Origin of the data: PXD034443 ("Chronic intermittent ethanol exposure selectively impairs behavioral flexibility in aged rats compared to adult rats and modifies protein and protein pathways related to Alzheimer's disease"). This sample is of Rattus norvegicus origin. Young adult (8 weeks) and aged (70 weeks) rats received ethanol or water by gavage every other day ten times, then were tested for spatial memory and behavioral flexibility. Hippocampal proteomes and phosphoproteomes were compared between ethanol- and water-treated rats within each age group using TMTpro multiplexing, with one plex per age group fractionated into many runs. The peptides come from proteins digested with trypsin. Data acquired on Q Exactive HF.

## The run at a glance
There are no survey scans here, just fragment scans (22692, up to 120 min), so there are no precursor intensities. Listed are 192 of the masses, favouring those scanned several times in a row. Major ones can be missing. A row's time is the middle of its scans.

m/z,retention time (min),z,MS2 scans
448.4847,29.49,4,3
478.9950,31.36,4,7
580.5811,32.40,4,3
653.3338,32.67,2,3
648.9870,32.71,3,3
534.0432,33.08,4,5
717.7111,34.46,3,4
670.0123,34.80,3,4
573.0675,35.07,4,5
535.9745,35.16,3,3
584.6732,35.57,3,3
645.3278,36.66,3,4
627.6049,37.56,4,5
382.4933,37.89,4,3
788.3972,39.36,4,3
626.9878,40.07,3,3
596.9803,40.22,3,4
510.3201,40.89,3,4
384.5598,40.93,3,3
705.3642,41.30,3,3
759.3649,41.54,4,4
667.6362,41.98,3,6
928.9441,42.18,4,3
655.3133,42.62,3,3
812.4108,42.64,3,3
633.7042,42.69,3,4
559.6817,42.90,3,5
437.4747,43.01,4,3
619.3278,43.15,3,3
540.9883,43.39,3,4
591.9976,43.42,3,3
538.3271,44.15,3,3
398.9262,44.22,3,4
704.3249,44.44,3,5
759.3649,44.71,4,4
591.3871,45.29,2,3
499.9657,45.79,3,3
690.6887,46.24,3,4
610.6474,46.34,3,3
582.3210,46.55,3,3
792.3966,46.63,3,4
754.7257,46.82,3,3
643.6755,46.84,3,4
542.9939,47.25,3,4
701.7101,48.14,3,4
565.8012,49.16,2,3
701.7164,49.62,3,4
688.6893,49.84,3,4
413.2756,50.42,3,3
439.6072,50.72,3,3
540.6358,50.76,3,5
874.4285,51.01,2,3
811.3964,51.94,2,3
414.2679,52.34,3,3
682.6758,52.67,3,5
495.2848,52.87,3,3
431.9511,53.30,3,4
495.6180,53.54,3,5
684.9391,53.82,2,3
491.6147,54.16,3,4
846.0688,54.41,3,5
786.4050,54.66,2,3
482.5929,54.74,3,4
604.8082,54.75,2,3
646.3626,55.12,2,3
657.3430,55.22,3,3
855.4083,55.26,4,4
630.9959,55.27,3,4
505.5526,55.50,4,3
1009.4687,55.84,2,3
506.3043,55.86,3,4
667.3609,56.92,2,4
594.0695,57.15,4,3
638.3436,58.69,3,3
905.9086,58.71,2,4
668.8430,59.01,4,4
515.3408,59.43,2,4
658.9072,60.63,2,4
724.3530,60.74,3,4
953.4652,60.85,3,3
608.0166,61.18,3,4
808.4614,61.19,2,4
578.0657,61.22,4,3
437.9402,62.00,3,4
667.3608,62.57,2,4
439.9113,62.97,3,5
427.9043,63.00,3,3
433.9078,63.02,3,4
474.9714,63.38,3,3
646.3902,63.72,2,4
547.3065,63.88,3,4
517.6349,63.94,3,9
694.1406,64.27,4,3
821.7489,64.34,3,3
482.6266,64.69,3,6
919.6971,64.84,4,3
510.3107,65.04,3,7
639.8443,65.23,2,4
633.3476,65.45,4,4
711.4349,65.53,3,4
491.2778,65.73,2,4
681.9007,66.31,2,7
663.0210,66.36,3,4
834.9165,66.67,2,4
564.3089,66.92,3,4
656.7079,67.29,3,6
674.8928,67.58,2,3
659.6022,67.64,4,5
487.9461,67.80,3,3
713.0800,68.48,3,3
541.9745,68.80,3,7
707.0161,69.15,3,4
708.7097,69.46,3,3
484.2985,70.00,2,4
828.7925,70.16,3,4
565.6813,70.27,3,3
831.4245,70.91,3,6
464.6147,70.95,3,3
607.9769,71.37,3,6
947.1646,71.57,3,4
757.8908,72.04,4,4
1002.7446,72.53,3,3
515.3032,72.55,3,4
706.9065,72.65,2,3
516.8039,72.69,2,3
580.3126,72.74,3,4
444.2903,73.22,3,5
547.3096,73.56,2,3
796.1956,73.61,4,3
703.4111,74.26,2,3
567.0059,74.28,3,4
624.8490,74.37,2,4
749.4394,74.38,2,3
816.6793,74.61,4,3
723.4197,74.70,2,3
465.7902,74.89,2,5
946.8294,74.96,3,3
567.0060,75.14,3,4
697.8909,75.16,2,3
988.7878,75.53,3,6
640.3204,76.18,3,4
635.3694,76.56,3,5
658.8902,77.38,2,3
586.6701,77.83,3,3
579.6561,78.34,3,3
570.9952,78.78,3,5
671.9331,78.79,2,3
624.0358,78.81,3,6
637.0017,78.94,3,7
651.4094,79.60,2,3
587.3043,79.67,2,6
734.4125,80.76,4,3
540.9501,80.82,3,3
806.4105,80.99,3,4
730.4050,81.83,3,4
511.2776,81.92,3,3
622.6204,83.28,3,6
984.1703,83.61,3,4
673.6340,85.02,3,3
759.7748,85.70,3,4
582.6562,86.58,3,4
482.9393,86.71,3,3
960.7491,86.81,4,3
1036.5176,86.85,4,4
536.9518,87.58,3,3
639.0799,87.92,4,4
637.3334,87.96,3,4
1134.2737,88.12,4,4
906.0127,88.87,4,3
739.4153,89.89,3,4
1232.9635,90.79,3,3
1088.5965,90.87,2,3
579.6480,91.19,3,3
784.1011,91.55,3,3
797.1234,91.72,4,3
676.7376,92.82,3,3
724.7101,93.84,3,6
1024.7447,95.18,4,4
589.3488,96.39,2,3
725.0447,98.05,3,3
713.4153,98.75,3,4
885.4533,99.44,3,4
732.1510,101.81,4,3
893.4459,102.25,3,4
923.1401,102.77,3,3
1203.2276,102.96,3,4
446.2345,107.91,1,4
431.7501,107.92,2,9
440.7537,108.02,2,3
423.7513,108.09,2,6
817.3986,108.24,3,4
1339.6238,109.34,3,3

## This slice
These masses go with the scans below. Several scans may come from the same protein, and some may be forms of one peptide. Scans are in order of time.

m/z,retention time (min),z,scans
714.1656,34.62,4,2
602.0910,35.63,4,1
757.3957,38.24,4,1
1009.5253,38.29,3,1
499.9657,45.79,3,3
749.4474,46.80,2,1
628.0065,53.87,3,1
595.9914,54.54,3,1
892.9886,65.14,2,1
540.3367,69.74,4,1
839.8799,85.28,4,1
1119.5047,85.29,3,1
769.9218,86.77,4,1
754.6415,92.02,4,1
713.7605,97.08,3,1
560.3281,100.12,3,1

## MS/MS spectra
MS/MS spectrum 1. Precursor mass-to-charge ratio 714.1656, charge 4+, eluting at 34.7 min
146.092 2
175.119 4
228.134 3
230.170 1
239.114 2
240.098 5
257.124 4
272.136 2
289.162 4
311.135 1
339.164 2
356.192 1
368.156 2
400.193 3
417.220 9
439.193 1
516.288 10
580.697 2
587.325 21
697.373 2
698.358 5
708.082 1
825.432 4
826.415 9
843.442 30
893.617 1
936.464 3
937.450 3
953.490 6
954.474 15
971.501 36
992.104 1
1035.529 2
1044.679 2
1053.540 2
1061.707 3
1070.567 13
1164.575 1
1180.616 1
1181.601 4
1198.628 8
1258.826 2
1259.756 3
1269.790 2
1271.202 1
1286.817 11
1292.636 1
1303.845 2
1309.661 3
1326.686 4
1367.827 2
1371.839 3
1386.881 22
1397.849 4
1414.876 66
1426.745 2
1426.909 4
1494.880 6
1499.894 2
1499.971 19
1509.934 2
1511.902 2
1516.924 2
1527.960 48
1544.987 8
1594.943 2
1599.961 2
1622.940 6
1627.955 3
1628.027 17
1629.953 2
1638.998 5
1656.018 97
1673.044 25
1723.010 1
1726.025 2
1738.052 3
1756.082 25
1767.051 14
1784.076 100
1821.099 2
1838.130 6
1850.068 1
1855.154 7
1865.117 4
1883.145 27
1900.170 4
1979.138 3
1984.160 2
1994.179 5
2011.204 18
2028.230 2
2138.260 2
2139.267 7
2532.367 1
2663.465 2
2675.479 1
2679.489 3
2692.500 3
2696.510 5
Peak labels: 1784.08: b10+ | 1656.02: b9+ | 1414.88: b7+ | 1527.96: b8+ | 971.50: y8+ | 843.44: y7+ | 1883.15: b11+ | 1756.08: a10+ | 1386.88: a7+ | 587.33: y5+ | 1499.97: a8+ | 2011.20: b12+ | 1628.03: a9+ | 954.47: y8-NH3+ | 1767.05: b10-NH3+ | 1070.57: y9+ | 1286.82: b6+ | 516.29: y4+ | 826.42: y7-NH3+ | 417.22: y3+ | 1198.63: y10+ | 2139.27: b13+ | 1855.15: a11+ | 1639.00: b9-NH3+ | 698.36: y6-NH3+ | 1994.18: b12-NH3+ | 1181.60: y10-NH3+ | 175.12: y1+ | 1326.69: y11+ | 1397.85: b7-NH3+ | 257.12: internal QQ | 289.16: y2+ | 1061.71: b4+ | 400.19: y3-NH3+ | 1309.66: y11-NH3+ | 228.13: internal QV | 1044.68: b4-NH3+ | 1053.54: y9-NH3+ | 1258.83: a6+ | 272.14: y2-NH3+ | 1269.79: b6-NH3+ | 893.62: b2+ | 356.19: internal QQV
Likeliest peptide: [+304.2071]-K[+304.2071]RPAPQQIQQVQQQAVQNR
Certainty: secure, 99%
Competing matches: nothing close
Source protein: SWI/SNF related, matrix associated, actin dependent regulator of chromatin, subfamily d, member 1 (Smarcd1, D3ZBS9)

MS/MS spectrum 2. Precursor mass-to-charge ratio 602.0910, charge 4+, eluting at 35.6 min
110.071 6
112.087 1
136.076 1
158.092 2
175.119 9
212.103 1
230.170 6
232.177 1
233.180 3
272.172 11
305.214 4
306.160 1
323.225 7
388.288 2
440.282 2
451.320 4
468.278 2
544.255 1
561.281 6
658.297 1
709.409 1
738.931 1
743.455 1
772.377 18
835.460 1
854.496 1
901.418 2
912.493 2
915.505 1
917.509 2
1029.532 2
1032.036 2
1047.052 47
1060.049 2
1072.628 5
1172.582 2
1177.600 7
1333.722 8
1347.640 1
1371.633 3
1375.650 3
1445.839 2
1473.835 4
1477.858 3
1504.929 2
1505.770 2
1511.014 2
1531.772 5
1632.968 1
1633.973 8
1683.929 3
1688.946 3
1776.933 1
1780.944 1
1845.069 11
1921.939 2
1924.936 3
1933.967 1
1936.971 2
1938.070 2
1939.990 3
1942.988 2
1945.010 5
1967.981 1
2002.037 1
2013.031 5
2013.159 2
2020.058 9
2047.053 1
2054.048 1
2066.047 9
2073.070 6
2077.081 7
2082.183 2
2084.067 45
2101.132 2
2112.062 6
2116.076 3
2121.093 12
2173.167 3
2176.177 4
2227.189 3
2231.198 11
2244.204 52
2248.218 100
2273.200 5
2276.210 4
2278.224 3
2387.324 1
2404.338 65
Peak labels: 772.38: y7+ | 1845.07: b8+ | 175.12: y1+ | 1333.72: y9+ | 1633.97: b6+ | 561.28: y5+ | 1072.63: b4+ | 305.21: whole tag | 901.42: y8+ | 1505.77: y11+ | 2013.16: b10+ | 1938.07: y12+ | 440.28: a1+ | 468.28: b1+ | 2082.18: b11-H2O+ | 1504.93: b5+ | 158.09: y1-NH3+ | 544.26: y5-NH3+ | 136.08: immonium Y | 306.16: y2+ | 658.30: y6-NH3+ | 112.09: immonium R-NH3
Likeliest peptide: [+304.2071]-YK[+304.2071]GDK[+304.2071]EPNPASMR
Certainty: secure, 99%
Competing matches: nothing close
Source protein: Ral GTPase-activating protein subunit beta (Ralgapb, P86410)

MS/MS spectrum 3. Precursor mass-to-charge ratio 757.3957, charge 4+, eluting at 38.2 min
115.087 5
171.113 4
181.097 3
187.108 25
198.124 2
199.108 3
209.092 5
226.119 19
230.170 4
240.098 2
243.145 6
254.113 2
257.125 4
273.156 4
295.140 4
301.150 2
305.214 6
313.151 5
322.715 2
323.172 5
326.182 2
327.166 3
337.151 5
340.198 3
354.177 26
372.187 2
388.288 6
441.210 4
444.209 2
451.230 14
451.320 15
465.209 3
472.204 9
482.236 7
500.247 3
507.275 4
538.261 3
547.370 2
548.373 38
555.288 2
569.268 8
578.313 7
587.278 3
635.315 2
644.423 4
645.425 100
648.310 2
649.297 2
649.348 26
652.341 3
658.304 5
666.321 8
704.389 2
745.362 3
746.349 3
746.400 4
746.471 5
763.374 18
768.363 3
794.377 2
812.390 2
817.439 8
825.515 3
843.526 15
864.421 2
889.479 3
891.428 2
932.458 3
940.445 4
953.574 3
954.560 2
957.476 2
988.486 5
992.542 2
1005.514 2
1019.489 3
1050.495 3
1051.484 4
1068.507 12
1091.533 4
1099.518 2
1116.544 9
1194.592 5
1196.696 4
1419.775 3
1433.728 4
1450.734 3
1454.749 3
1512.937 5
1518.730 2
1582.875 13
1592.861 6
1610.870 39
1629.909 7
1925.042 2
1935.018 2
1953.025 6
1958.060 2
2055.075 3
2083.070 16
Peak labels: 645.43: y3+ | 548.37: y2+ | 354.18: b5-H2O+ | 451.32: y1+ | 843.53: y5+ | 451.23: internal QQPP | 1068.51: b11+ | 569.27: b7-H2O+ | 666.32: b8-H2O+ | 482.24: b6-H2O+ | 305.21: whole tag | 746.47: y4+ | 313.15: internal QSP | 323.17: internal QPP | 1196.70: y8+ | 295.14: internal QSP-H2O | 441.21: internal QSPQ | 273.16: a4+ | 1051.48: b11-NH3+ | 940.45: b10+ | 953.57: y6-H2O+ | 825.52: y5-H2O+ | 1050.50: b11-H2O+ | 500.25: b6+ | 587.28: b7+ | 538.26: internal PQQPS | 327.17: internal QPT | 372.19: b5+ | 954.56: y6-NH3+ | 635.32: internal PPQQPS | 1518.73: b15+ | 794.38: b9-H2O+ | 301.15: b4+ | 812.39: b9+
Likeliest peptide: GSGVAQSPQQQPPQQPSQPQQPTPPK[+304.2071]
Certainty: secure, 98%
Competing matches: nothing close
Source protein: Phosphofurin acidic cluster sorting protein 1 (Pacs1, O88588)

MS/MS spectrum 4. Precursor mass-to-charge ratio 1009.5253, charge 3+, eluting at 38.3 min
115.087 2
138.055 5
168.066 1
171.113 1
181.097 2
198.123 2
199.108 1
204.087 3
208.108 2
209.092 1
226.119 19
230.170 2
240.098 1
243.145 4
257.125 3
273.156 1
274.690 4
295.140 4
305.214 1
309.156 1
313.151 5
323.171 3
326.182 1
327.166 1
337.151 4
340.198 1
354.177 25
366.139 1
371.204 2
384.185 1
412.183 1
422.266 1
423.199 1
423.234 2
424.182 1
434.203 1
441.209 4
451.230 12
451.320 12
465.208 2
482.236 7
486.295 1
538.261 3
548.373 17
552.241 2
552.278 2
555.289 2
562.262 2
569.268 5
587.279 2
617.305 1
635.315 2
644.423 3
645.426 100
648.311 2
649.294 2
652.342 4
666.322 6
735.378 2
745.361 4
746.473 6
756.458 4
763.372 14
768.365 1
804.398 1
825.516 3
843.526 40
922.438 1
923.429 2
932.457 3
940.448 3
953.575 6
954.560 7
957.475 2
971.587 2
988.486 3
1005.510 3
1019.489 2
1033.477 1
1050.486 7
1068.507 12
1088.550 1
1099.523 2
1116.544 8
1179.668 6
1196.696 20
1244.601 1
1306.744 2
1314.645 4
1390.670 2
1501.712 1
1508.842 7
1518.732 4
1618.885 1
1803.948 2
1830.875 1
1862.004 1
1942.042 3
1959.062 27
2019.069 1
The same neutral mass as scan 3, at another charge and at about the same time. The peaks in common include that scan's b11+, b15+, y1+, y2+, y3+, y4+, y5+ and y8+.
Peak labels: 645.43: y3+ | 843.53: y5+ | 1959.06: y15+ | 354.18: b5-H2O+ | 1196.70: y8+ | 226.12: internal PQ | 548.37: y2+ | 451.32: y1+ | 451.23: internal QQPP | 1068.51: b11+ | 1508.84: y11+ | 482.24: b6-H2O+ | 954.56: y6-NH3+ | 746.47: y4+ | 953.58: y6-H2O+ | 1179.67: y8-NH3+ | 666.32: b8-H2O+ | 569.27: b7-H2O+ | 313.15: internal QSP | 1518.73: b15+ | 295.14: internal QSP-H2O | 274.69: y2++ | 441.21: internal QSPQ | 323.17: internal QPP | 257.13: internal QQ | 538.26: internal PQQPS | 825.52: y5-H2O+ | 1942.04: y15-NH3+ | 940.45: b10+ | 635.32: internal PPQQPS | 1306.74: y9-H2O+ | 552.28: internal PQQPT | 971.59: y6+ | 1390.67: b14+ | 587.28: b7+ | 198.12: internal PQ-CO | 923.43: b10-NH3+ | 181.10: internal PT-H2O | 199.11: internal PT | 1830.88: b18+ | 171.11: internal VA | 1862.00: y14+ | 1244.60: b13-H2O+ | 486.30: y6++ | 922.44: b10-H2O+ | 422.27: y5++ | 309.16: internal QPT-H2O | 305.21: whole tag | 1618.89: y12-H2O+ | 327.17: internal QPT | 1501.71: b15-NH3+
Likeliest peptide: GSGVAQSPQQQPPQQPSQPQQPTPPK[+304.2071]
Certainty: secure, 98%
Competing matches: nothing close
Source protein: Phosphofurin acidic cluster sorting protein 1 (Pacs1, O88588)

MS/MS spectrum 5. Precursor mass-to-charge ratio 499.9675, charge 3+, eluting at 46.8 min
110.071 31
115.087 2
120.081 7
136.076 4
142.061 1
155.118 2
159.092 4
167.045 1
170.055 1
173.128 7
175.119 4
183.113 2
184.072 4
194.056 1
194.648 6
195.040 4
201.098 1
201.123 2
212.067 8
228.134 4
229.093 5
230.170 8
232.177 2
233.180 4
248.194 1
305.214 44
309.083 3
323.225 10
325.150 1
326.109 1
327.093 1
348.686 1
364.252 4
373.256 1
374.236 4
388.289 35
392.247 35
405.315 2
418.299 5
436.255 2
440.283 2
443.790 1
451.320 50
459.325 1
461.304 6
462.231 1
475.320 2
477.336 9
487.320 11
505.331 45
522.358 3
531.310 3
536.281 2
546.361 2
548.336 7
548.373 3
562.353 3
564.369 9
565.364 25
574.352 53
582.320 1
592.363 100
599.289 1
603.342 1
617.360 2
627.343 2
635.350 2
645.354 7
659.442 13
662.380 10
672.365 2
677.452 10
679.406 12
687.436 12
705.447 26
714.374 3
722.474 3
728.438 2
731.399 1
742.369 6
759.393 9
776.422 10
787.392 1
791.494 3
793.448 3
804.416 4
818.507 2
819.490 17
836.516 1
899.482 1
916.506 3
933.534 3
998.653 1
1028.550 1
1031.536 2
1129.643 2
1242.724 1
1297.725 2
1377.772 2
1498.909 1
Peak labels: 592.36: b3+ | 574.35: b3-H2O+ | 451.32: y1+ | 505.33: b2+ | 305.21: whole tag | 392.25: b1+ | 705.45: b4+ | 565.36: y2+ | 819.49: b5+ | 679.41: y3+ | 687.44: b4-H2O+ | 487.32: b2-H2O+ | 776.42: y4-NH3+ | 662.38: y3-NH3+ | 677.45: a4+ | 477.34: a2+ | 564.37: a3+ | 173.13: internal LS-CO | 548.34: y2-NH3+ | 229.09: internal NN | 228.13: internal LN | 364.25: a1+ | 916.51: b6-NH3+ | 793.45: y4+ | 791.49: a5+ | 933.53: b6+ | 201.12: internal LS | 183.11: internal LS-H2O | 201.10: internal NN-CO
Likeliest peptide: [+304.2071]-SLSLNNNK[+304.2071]
Certainty: secure, 99%
Competing matches: nothing close
Source protein: Leucine-rich repeat-containing protein 57 (Lrrc57, Q5FVI3)

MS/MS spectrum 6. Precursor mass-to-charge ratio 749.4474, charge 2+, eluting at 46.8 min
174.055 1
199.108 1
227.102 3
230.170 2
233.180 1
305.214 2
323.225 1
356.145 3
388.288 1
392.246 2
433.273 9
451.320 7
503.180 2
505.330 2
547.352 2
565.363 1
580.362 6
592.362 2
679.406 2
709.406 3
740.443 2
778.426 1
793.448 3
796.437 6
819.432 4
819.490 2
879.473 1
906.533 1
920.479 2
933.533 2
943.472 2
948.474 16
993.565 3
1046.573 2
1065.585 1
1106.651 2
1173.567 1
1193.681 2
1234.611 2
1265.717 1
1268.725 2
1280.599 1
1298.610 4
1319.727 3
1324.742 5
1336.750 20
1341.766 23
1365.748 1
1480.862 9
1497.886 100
The same neutral mass as scan 5, at another charge and at about the same time. Recurring here: scan 5's b2+, b3+, b5+, b6+, y1+, y2+, y3+ and y4+.
Peak labels: 1497.89: parent+ | 451.32: y1+ | 793.45: y4+ | 993.57: y6+ | 740.44: parent-H2O++ | 305.21: whole tag | 392.25: b1+ | 592.36: b3+ | 679.41: y3+ | 819.49: b5+ | 1106.65: y7+ | 547.35: y2-H2O+ | 505.33: b2+ | 933.53: b6+ | 906.53: y5+ | 565.36: y2+
Likeliest peptide: [+304.2071]-SLSLNNNK[+304.2071]
Certainty: probable, 90%
Competing matches: nothing close
Source protein: Leucine-rich repeat-containing protein 57 (Lrrc57, Q5FVI3)

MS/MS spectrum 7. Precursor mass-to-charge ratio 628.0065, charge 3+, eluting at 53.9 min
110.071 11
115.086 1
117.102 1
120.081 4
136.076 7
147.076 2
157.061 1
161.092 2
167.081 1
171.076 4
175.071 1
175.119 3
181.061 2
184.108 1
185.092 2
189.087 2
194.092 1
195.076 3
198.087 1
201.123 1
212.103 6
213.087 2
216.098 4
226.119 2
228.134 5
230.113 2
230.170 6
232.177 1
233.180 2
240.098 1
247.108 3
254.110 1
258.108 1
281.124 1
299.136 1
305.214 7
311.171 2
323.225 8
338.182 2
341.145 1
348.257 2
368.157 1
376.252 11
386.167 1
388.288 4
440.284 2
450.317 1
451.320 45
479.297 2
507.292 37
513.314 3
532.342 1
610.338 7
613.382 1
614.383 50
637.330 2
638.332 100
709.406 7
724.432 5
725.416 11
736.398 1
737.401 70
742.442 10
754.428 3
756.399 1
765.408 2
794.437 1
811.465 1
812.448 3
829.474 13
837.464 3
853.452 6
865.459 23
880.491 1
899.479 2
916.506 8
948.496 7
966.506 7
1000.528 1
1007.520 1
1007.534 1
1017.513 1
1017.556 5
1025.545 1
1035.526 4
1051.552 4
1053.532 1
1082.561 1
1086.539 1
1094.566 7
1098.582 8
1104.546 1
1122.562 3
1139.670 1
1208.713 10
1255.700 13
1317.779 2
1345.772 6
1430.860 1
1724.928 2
Peak labels: 638.33: b3+ | 737.40: b4+ | 614.38: y2+ | 451.32: y1+ | 507.29: b2+ | 865.46: b5+ | 829.47: y4+ | 376.25: b1+ | 725.42: y3-NH3+ | 742.44: y3+ | 916.51: y5+ | 610.34: a3+ | 136.08: immonium Y | 709.41: a4+ | 966.51: b6+ | 305.21: whole tag | 948.50: b6-H2O+ | 212.10: internal QT-H2O | 1017.56: y6+ | 724.43: y3-H2O+ | 228.13: internal VQ | 216.10: internal SQ | 171.08: internal TS-H2O | 1035.53: b7-H2O+ | 837.46: a5+ | 1122.56: b8-H2O+ | 812.45: y4-NH3+ | 189.09: internal TS | 348.26: a1+ | 230.11: internal QT | 479.30: a2+ | 161.09: internal TS-CO | 899.48: y5-NH3+ | 147.08: internal SS-CO | 157.06: internal SS-H2O | 1053.53: b7+ | 175.07: internal SS | 1000.53: y6-NH3+ | 198.09: internal SQ-H2O | 1025.55: a7+ | 811.47: y4-H2O+
Likeliest peptide: [+304.2071]-AMMVQTSSQYK[+304.2071]
Certainty: secure, 99%
Competing matches: nothing close
Source protein: protein-tyrosine-phosphatase (Ptpn3, A0ABK0L0K4)

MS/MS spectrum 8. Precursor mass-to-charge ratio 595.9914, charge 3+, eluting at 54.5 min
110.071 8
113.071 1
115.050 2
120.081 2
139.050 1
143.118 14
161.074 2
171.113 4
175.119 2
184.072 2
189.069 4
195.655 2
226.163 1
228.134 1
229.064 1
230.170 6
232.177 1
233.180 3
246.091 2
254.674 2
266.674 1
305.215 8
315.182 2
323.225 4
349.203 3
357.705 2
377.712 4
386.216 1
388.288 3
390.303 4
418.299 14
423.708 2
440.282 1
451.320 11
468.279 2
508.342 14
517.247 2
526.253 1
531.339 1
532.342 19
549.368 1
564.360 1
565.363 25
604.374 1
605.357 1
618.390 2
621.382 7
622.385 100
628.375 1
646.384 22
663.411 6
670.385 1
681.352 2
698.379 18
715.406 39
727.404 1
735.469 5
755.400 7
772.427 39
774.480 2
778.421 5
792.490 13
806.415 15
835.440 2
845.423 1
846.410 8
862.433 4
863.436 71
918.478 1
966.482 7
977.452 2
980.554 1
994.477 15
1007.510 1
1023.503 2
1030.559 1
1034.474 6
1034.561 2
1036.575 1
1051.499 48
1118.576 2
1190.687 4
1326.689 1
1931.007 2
Peak labels: 622.39: y4+ | 863.44: b5+ | 1051.50: b7+ | 565.36: y3+ | 646.38: b3+ | 532.34: b2+ | 806.42: b4+ | 994.48: b6+ | 143.12: internal GI-CO | 418.30: b1+ | 508.34: y2+ | 792.49: y6+ | 451.32: y1+ | 305.22: whole tag | 846.41: b5-NH3+ | 966.48: a6+ | 1034.47: b7-NH3+ | 778.42: a4+ | 735.47: y5+ | 171.11: internal GI | 189.07: internal GM | 390.30: a1+ | 254.67: y2++ | 1023.50: a7+ | 246.09: internal GMG | 835.44: a5+ | 618.39: a3+ | 115.05: internal GG | 977.45: b6-NH3+ | 161.07: internal GM-CO | 228.13: internal GIG | 845.42: b5-H2O+ | 604.37: y4-H2O+ | 628.38: b3-H2O+ | 226.16: y1++ | 980.55: y8+ | 605.36: y4-NH3+
Likeliest peptide: [+304.2071]-LNNC[+57.0215]GMGIGGGK[+304.2071]
Certainty: secure, 99%
Competing matches: nothing close
Source protein: Ran GTPase-activating protein 1 (Rangap1, A0A0G2K5R3)

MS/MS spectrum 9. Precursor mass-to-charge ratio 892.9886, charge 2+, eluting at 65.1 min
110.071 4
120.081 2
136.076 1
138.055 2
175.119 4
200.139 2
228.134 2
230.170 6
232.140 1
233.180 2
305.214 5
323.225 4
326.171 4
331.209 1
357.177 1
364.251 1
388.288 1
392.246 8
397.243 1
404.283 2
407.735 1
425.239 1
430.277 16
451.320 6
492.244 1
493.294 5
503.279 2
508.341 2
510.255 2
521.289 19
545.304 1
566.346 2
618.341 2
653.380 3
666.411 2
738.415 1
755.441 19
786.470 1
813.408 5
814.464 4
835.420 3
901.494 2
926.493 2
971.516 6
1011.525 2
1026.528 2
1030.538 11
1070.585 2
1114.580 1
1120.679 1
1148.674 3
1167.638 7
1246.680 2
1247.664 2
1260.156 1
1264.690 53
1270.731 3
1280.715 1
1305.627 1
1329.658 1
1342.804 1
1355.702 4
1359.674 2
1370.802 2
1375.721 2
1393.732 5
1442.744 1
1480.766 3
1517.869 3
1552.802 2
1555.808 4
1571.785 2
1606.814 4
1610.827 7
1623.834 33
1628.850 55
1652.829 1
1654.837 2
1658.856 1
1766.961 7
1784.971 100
Peak labels: 1784.97: parent+ | 1264.69: y12+ | 521.29: b2+ | 755.44: y7+ | 430.28: y4+ | 1030.54: b7+ | 392.25: b1+ | 1167.64: y11+ | 971.52: y9+ | 305.21: whole tag | 1393.73: y13+ | 493.29: a2+ | 814.46: b5+ | 175.12: y1+ | 1355.70: b10+ | 326.17: internal PLD | 618.34: b3+ | 901.49: b6+ | 1247.66: y12-NH3+ | 510.26: internal PPVSE | 1070.59: y10+ | 503.28: b2-H2O+ | 1246.68: y12-H2O+ | 1375.72: y13-H2O+ | 738.42: y7-NH3+ | 545.30: y5+ | 364.25: a1+ | 425.24: internal PLDV | 786.47: a5+ | 232.14: y2+ | 331.21: y3+
Likeliest peptide: [+304.2071]-SEPPVSEPLDVVGR
Certainty: secure, 99%
Competing matches: nothing close
Source protein: Phosphofurin acidic cluster sorting protein 1 (Pacs1, O88588)

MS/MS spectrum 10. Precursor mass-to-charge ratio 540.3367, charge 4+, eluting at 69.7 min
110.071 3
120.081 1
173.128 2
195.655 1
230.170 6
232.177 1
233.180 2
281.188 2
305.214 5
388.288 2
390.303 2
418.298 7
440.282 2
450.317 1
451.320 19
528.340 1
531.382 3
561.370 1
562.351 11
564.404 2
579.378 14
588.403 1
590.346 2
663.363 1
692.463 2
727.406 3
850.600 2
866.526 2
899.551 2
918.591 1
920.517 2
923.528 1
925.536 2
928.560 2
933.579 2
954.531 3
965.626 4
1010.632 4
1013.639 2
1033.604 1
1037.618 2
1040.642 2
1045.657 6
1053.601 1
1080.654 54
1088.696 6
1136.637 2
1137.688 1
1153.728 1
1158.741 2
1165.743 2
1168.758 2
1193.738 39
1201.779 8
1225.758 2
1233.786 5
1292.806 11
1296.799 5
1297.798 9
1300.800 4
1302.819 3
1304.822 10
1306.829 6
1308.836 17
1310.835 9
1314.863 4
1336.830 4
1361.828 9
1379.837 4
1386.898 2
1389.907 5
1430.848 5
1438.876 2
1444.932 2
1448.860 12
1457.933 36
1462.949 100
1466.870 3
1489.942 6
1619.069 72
Peak labels: 1080.65: b4+ | 1193.74: b5+ | 451.32: y1+ | 579.38: y2+ | 1448.86: b8-H2O+ | 562.35: y2-NH3+ | 1292.81: b6+ | 1361.83: b7-H2O+ | 418.30: b1+ | 305.21: whole tag | 1379.84: b7+ | 965.63: b3+ | 1466.87: b8+ | 850.60: b2+ | 390.30: a1+ | 692.46: y3+ | 1165.74: a5+ | 866.53: y5+ | 1438.88: a8+ | 561.37: y2-H2O+ | 663.36: internal K[+304.2071]DD
Likeliest peptide: [+304.2071]-IK[+304.2071]DDIVSSLQK[+304.2071]
Certainty: secure, 99%
Competing matches: nothing close
Source protein: Protein FAM81A (Fam81a, D4A7T8)

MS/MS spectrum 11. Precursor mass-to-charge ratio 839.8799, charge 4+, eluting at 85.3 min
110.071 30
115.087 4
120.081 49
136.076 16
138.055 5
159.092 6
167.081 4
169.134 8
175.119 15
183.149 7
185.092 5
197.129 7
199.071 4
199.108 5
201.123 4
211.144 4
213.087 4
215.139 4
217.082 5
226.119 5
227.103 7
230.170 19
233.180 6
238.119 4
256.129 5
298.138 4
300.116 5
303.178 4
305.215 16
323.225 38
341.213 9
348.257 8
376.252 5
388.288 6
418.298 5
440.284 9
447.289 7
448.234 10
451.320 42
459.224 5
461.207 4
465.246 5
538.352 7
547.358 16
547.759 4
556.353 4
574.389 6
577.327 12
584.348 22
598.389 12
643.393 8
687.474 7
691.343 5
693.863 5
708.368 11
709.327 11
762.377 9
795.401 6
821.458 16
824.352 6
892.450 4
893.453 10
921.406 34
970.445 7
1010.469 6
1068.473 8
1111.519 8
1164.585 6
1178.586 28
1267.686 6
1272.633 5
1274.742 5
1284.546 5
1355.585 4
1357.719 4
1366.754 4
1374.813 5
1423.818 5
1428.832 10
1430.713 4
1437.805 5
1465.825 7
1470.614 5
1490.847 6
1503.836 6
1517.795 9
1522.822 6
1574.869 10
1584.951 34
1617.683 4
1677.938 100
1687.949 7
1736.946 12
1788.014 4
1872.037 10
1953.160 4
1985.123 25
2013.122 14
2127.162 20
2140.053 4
Peak labels: 120.08: immonium F | 921.41: y8+ | 305.22: whole tag | 136.08: immonium Y | 175.12: y1+ | 577.33: b3+ | 709.33: y6+ | 708.37: b4+ | 1068.47: y9+ | 795.40: b5+ | 824.35: y7+ | 1284.55: y11+ | 1470.61: y13+ | 691.34: b4-NH3+ | 1617.68: y14+ | 461.21: y8++ | 1355.59: y12+ | 303.18: y3+
Likeliest peptide: [+304.2071]-GSQMSTDTMVSNPVFDASEFPDNYEAGR
Certainty: probable, 90%
Competing matches: nothing close
Source protein: Ral GTPase-activating protein subunit beta (Ralgapb, P86410)

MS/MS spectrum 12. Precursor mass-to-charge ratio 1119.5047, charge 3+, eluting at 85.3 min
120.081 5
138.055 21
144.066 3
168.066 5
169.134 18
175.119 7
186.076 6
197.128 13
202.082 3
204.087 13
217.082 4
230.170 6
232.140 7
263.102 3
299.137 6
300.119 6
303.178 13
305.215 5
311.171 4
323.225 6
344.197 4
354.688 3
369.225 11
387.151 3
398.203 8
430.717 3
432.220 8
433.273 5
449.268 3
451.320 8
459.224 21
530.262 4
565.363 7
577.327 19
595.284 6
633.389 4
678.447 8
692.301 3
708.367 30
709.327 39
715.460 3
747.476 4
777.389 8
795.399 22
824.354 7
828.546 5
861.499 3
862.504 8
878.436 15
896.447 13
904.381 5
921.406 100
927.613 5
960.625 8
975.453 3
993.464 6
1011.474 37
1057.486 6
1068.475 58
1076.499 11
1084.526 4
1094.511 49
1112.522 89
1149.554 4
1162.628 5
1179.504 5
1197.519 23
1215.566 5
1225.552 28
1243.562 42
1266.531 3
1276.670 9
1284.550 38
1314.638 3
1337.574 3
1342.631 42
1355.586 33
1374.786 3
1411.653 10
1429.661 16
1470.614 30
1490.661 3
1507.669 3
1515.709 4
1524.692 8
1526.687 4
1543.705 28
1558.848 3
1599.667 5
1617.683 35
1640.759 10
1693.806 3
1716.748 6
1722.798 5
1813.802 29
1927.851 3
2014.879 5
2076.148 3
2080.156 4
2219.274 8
The same neutral mass as scan 11, at another charge and at about the same time. Shared peaks include scan 11's y6+, y7+, y8+, y9+, y11+, y12+, y13+ and y14+.
Peak labels: 921.41: y8+ | 1112.52: b8+ | 1068.48: y9+ | 1094.51: b8-H2O+ | 1342.63: b10+ | 1243.56: b9+ | 709.33: y6+ | 1284.55: y11+ | 1011.47: b7+ | 1617.68: y14+ | 1355.59: y12+ | 708.37: b4+ | 1470.61: y13+ | 1813.80: y16+ | 1543.71: b12+ | 1225.55: b9-H2O+ | 1197.52: y10+ | 795.40: b5+ | 459.22: internal PVFD | 577.33: b3+ | 169.13: internal PV-CO | 1429.66: b11+ | 878.44: b6-H2O+ | 896.45: b6+ | 303.18: y3+ | 197.13: internal PV | 1411.65: b11-H2O+ | 1640.76: b13+ | 777.39: b5-H2O+ | 398.20: internal VSNP | 432.22: y4+ | 824.35: y7+ | 175.12: y1+ | 232.14: y2+ | 1057.49: y19++ | 993.46: b7-H2O+ | 595.28: y5+ | 1716.75: y15+ | 299.14: internal SNP | 904.38: y8-NH3+ | 1722.80: b14-NH3+ | 120.08: immonium F | 1215.57: a9+ | 1599.67: y14-H2O+ | 1179.50: y10-H2O+ | 2014.88: y18+ | 305.22: whole tag | 344.20: internal PVF | 217.08: internal TD | 530.26: internal PVFDA | 1526.69: b12-NH3+ | 1084.53: a8+ | 1515.71: a12+ | 311.17: internal NPV | 1927.85: y17+ | 1314.64: a10+ | 202.08: internal SN | 1337.57: y12-H2O+ | 449.27: b2+ | 263.10: internal FD | 692.30: y6-NH3+ | 1266.53: y11-H2O+
Likeliest peptide: [+304.2071]-GSQMSTDTMVSNPVFDASEFPDNYEAGR
Certainty: secure, 99%
Competing matches: nothing close
Source protein: Ral GTPase-activating protein subunit beta (Ralgapb, P86410)

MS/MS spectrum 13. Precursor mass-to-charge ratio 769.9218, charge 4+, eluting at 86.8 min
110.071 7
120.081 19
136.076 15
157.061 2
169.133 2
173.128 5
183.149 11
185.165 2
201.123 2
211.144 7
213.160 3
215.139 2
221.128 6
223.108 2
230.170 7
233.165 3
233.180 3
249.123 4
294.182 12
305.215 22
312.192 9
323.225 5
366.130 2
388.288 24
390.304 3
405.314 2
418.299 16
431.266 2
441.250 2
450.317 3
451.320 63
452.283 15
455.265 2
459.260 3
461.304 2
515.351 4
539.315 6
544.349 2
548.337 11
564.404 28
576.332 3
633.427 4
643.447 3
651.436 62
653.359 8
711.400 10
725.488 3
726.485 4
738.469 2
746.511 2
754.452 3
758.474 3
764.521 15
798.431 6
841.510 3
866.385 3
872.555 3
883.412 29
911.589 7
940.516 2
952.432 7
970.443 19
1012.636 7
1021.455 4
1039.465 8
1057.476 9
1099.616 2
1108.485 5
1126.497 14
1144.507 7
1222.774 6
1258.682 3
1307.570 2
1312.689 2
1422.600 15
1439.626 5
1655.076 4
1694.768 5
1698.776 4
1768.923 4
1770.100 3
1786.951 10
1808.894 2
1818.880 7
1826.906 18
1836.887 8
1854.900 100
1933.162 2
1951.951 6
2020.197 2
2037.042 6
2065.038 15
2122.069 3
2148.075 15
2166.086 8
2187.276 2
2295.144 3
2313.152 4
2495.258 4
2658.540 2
Peak labels: 1854.90: b11+ | 451.32: y1+ | 651.44: y3+ | 883.41: b5+ | 564.40: y2+ | 305.22: whole tag | 120.08: immonium F | 970.44: b6+ | 1826.91: a11+ | 136.08: immonium Y | 2065.04: b13+ | 1422.60: b10+ | 452.28: b1+ | 764.52: y4+ | 2148.08: b14-H2O+ | 1126.50: b8-H2O+ | 294.18: internal PIT-H2O | 183.15: internal PI-CO | 548.34: internal DK[+304.2071] | 711.40: internal YDK[+304.2071] | 1057.48: b7+ | 312.19: internal PIT | 1836.89: b11-H2O+ | 653.36: b3+ | 1039.47: b7-H2O+ | 2166.09: b14+ | 911.59: y5+ | 1012.64: y6+ | 952.43: b6-H2O+ | 1144.51: b8+ | 211.14: internal PI | 1222.77: y8+ | 539.32: b2+ | 2037.04: a13+ | 798.43: internal SYDK[+304.2071] | 221.13: internal TF-CO | 1951.95: b12+ | 173.13: internal LS-CO | 249.12: internal TF | 633.43: y3-H2O+ | 2313.15: b15+ | 2495.26: b17-H2O+ | 1655.08: y9+ | 866.39: b5-NH3+ | 459.26: internal PITF | 1770.10: y10+ | 2295.14: b15-H2O+ | 643.45: internal K[+304.2071]PI | 758.47: internal DK[+304.2071]PI | 1933.16: y11+ | 201.12: internal LS | 1307.57: b9+ | 2020.20: y12+ | 366.13: internal SYD | 215.14: internal IT | 746.51: y4-H2O+
Likeliest peptide: [+304.2071]-FSNDDSSSYDK[+304.2071]PITFLSLK[+304.2071]
Certainty: secure, 99%
Competing matches: nothing close
Source protein: Ral GTPase-activating protein subunit beta (Ralgapb, P86410)

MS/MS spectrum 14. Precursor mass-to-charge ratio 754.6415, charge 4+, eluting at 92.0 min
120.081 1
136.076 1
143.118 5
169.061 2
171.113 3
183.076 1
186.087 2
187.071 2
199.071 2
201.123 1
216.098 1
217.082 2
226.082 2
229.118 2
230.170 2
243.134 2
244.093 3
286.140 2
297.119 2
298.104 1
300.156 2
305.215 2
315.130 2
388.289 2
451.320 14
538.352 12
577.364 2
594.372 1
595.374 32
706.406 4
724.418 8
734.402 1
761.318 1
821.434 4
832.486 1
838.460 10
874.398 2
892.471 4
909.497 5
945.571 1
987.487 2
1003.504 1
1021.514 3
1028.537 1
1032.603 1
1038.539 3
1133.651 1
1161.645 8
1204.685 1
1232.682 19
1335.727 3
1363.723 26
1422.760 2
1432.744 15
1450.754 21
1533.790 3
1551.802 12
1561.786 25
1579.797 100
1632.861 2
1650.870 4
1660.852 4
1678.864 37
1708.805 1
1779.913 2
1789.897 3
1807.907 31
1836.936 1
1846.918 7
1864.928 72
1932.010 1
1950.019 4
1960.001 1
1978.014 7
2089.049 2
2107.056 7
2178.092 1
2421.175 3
Peak labels: 1579.80: b11+ | 1864.93: b14+ | 1678.86: b12+ | 595.37: y3+ | 1807.91: b13+ | 1363.72: b9+ | 1561.79: b11-H2O+ | 1450.75: b10+ | 1232.68: b8+ | 1432.74: b10-H2O+ | 451.32: y1+ | 1551.80: a11+ | 538.35: y2+ | 838.46: y5+ | 724.42: y4+ | 1161.65: b7+ | 2107.06: b16+ | 1846.92: b14-H2O+ | 1978.01: b15+ | 909.50: y6+ | 143.12: internal GL-CO | 892.47: y6-NH3+ | 1650.87: a12+ | 1660.85: b12-H2O+ | 821.43: y5-NH3+ | 706.41: y4-H2O+ | 1950.02: a15+ | 2421.18: b19+ | 244.09: internal NE | 1038.54: y7+ | 1789.90: b13-H2O+ | 1021.51: y7-NH3+ | 1335.73: a9+ | 171.11: internal GL | 1779.91: a13+ | 305.22: whole tag | 1422.76: a10+ | 187.07: internal EG | 286.14: internal VEG | 229.12: internal EV | 243.13: internal EL | 169.06: internal EG-H2O | 186.09: internal AN | 300.16: internal EGL | 577.36: y3-H2O+ | 217.08: internal SE | 315.13: internal EAN | 226.08: internal NE-H2O | 199.07: internal SE-H2O | 2089.05: b16-H2O+ | 297.12: internal EAN-H2O | 1836.94: a14+ | 1032.60: b6+ | 1204.69: a8+ | 832.49: b4+ | 945.57: b5+ | 216.10: internal NE-CO | 1133.65: a7+ | 2178.09: b17+ | 201.12: internal LS | 1960.00: b15-H2O+
Likeliest peptide: [+304.2071]-LREELSEAMSEVEGLEANEGSK[+304.2071]
Certainty: secure, 99%
Competing matches: nothing close
Source protein: Cytohesin-2 (Cyth2, P63035)

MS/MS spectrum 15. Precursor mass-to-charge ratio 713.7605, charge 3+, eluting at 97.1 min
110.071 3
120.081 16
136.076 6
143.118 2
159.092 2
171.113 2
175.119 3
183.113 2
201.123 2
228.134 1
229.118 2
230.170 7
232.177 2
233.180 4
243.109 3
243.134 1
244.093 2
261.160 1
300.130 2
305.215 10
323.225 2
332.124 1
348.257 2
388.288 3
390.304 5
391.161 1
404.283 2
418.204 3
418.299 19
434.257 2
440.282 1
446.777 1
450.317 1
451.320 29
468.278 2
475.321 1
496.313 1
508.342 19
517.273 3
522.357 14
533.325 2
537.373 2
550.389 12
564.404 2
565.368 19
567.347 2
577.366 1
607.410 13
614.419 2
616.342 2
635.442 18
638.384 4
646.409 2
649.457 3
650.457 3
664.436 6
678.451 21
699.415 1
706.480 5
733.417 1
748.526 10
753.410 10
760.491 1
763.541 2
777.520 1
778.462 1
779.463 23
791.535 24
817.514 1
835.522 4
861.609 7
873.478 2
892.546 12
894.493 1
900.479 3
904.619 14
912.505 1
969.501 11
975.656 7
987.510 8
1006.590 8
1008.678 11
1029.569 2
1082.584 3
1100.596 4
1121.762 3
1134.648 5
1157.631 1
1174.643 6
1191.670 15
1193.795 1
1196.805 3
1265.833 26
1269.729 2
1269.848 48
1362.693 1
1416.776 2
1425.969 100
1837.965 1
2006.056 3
Peak labels: 451.32: y1+ | 779.46: b4+ | 418.30: b1+ | 565.37: b2+ | 508.34: y2+ | 120.08: immonium F | 1191.67: b8+ | 607.41: y3+ | 892.55: b5+ | 305.22: whole tag | 1006.59: b6+ | 664.44: b3+ | 1174.64: b8-NH3+ | 706.48: y4+ | 390.30: a1+ | 1134.65: b7+ | 835.52: y5+ | 567.35: y8++ | 1416.78: b10-NH3+ | 537.37: a2+ | 300.13: internal NQG | 817.51: y5-H2O+
Likeliest peptide: [+304.2071]-LFVDINQGLEVVGK[+304.2071]
Certainty: secure, 99%
Competing matches: nothing close
Source protein: Inter alpha-trypsin inhibitor, heavy chain 4 (Itih4, F7EYF5)

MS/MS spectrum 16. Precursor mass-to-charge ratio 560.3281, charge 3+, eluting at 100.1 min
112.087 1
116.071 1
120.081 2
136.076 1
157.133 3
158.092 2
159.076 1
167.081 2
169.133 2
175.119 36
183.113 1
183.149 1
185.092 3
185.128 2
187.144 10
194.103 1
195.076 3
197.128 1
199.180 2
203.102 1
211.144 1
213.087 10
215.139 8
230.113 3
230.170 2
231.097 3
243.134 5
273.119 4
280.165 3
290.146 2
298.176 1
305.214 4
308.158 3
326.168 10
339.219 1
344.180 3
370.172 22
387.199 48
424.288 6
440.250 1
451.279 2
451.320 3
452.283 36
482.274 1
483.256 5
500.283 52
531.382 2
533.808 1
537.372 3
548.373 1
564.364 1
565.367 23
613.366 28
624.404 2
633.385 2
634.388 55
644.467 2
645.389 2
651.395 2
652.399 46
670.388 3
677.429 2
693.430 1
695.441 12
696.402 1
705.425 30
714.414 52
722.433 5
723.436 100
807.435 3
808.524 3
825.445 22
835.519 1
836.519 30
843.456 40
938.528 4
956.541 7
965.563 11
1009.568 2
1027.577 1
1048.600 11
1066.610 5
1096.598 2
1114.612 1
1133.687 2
Peak labels: 723.44: b4+ | 634.39: b3-H2O+ | 714.41: y6+ | 500.28: y4+ | 387.20: y3+ | 652.40: b3+ | 843.46: y7+ | 175.12: y1+ | 452.28: b1+ | 836.52: b5+ | 705.43: b4-H2O+ | 613.37: y5+ | 565.37: b2+ | 370.17: y3-NH3+ | 825.45: y7-H2O+ | 695.44: a4+ | 1048.60: b7-H2O+ | 965.56: b6+ | 187.14: internal TI-CO | 326.17: internal LPD | 213.09: internal PD | 215.14: internal TI | 956.54: y8+ | 424.29: a1+ | 243.13: internal LE | 483.26: y4-NH3+ | 1066.61: b7+ | 938.53: y8-H2O+ | 273.12: y2-NH3+ | 305.21: whole tag | 344.18: internal LET | 157.13: internal AL-CO | 808.52: a5+ | 231.10: internal ET | 185.09: internal PD-CO | 537.37: a2+ | 290.15: y2+ | 120.08: immonium F | 624.40: a3+ | 185.13: internal AL | 158.09: y1-NH3+ | 1009.57: y9-H2O+ | 1096.60: y10-H2O+ | 183.15: internal LP-CO | 194.10: y3++ | 211.14: internal LP | 203.10: internal ET-CO | 112.09: immonium R-NH3 | 696.40: y6-H2O+ | 197.13: internal TI-H2O | 482.27: y4-H2O+ | 1027.58: y9+ | 1114.61: y10+ | 159.08: internal SA
Likeliest peptide: [+304.2071]-FISALETILPDR
Certainty: secure, 99%
Competing matches: nothing close
Source protein: Ral GTPase-activating protein subunit beta (Ralgapb, P86410)

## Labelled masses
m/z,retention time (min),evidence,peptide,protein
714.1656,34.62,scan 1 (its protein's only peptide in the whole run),[+304.2071]-K[+304.2071]RPAPQQIQQVQQQAVQNR,Smarcd1 (rests on one peptide)
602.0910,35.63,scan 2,[+304.2071]-YK[+304.2071]GDK[+304.2071]EPNPASMR,Ralgapb
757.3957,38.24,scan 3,GSGVAQSPQQQPPQQPSQPQQPTPPK[+304.2071],Pacs1
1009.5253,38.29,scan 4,GSGVAQSPQQQPPQQPSQPQQPTPPK[+304.2071],Pacs1
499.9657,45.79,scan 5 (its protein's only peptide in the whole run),[+304.2071]-SLSLNNNK[+304.2071],Lrrc57 (rests on one peptide)
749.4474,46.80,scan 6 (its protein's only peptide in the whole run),[+304.2071]-SLSLNNNK[+304.2071],Lrrc57 (rests on one peptide)
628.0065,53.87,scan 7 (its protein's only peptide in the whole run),[+304.2071]-AMMVQTSSQYK[+304.2071],Ptpn3 (rests on one peptide)
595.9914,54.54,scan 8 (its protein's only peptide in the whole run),[+304.2071]-LNNC[+57.0215]GMGIGGGK[+304.2071],Rangap1 (rests on one peptide)
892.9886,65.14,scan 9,[+304.2071]-SEPPVSEPLDVVGR,Pacs1
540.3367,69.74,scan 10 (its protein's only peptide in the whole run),[+304.2071]-IK[+304.2071]DDIVSSLQK[+304.2071],Fam81a (rests on one peptide)
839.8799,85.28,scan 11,[+304.2071]-GSQMSTDTMVSNPVFDASEFPDNYEAGR,Ralgapb
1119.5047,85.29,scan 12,[+304.2071]-GSQMSTDTMVSNPVFDASEFPDNYEAGR,Ralgapb
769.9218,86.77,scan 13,[+304.2071]-FSNDDSSSYDK[+304.2071]PITFLSLK[+304.2071],Ralgapb
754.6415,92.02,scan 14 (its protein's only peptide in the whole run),[+304.2071]-LREELSEAMSEVEGLEANEGSK[+304.2071],Cyth2 (rests on one peptide)
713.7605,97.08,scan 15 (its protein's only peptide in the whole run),[+304.2071]-LFVDINQGLEVVGK[+304.2071],Itih4 (rests on one peptide)
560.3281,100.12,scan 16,[+304.2071]-FISALETILPDR,Ralgapb

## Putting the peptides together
- Scans 2, 11, 12, 13 and 16: 4 peptides of Ral GTPase-activating protein subunit beta (Ralgapb, P86410). These scans cover residues 498-525, 575-586, 631-649 and 871-883 of its 1484 residues.
- Scans 3, 4 and 9: 2 peptides of Phosphofurin acidic cluster sorting protein 1 (Pacs1, O88588). These scans cover residues 22-47 and 694-707 of its 961 residues.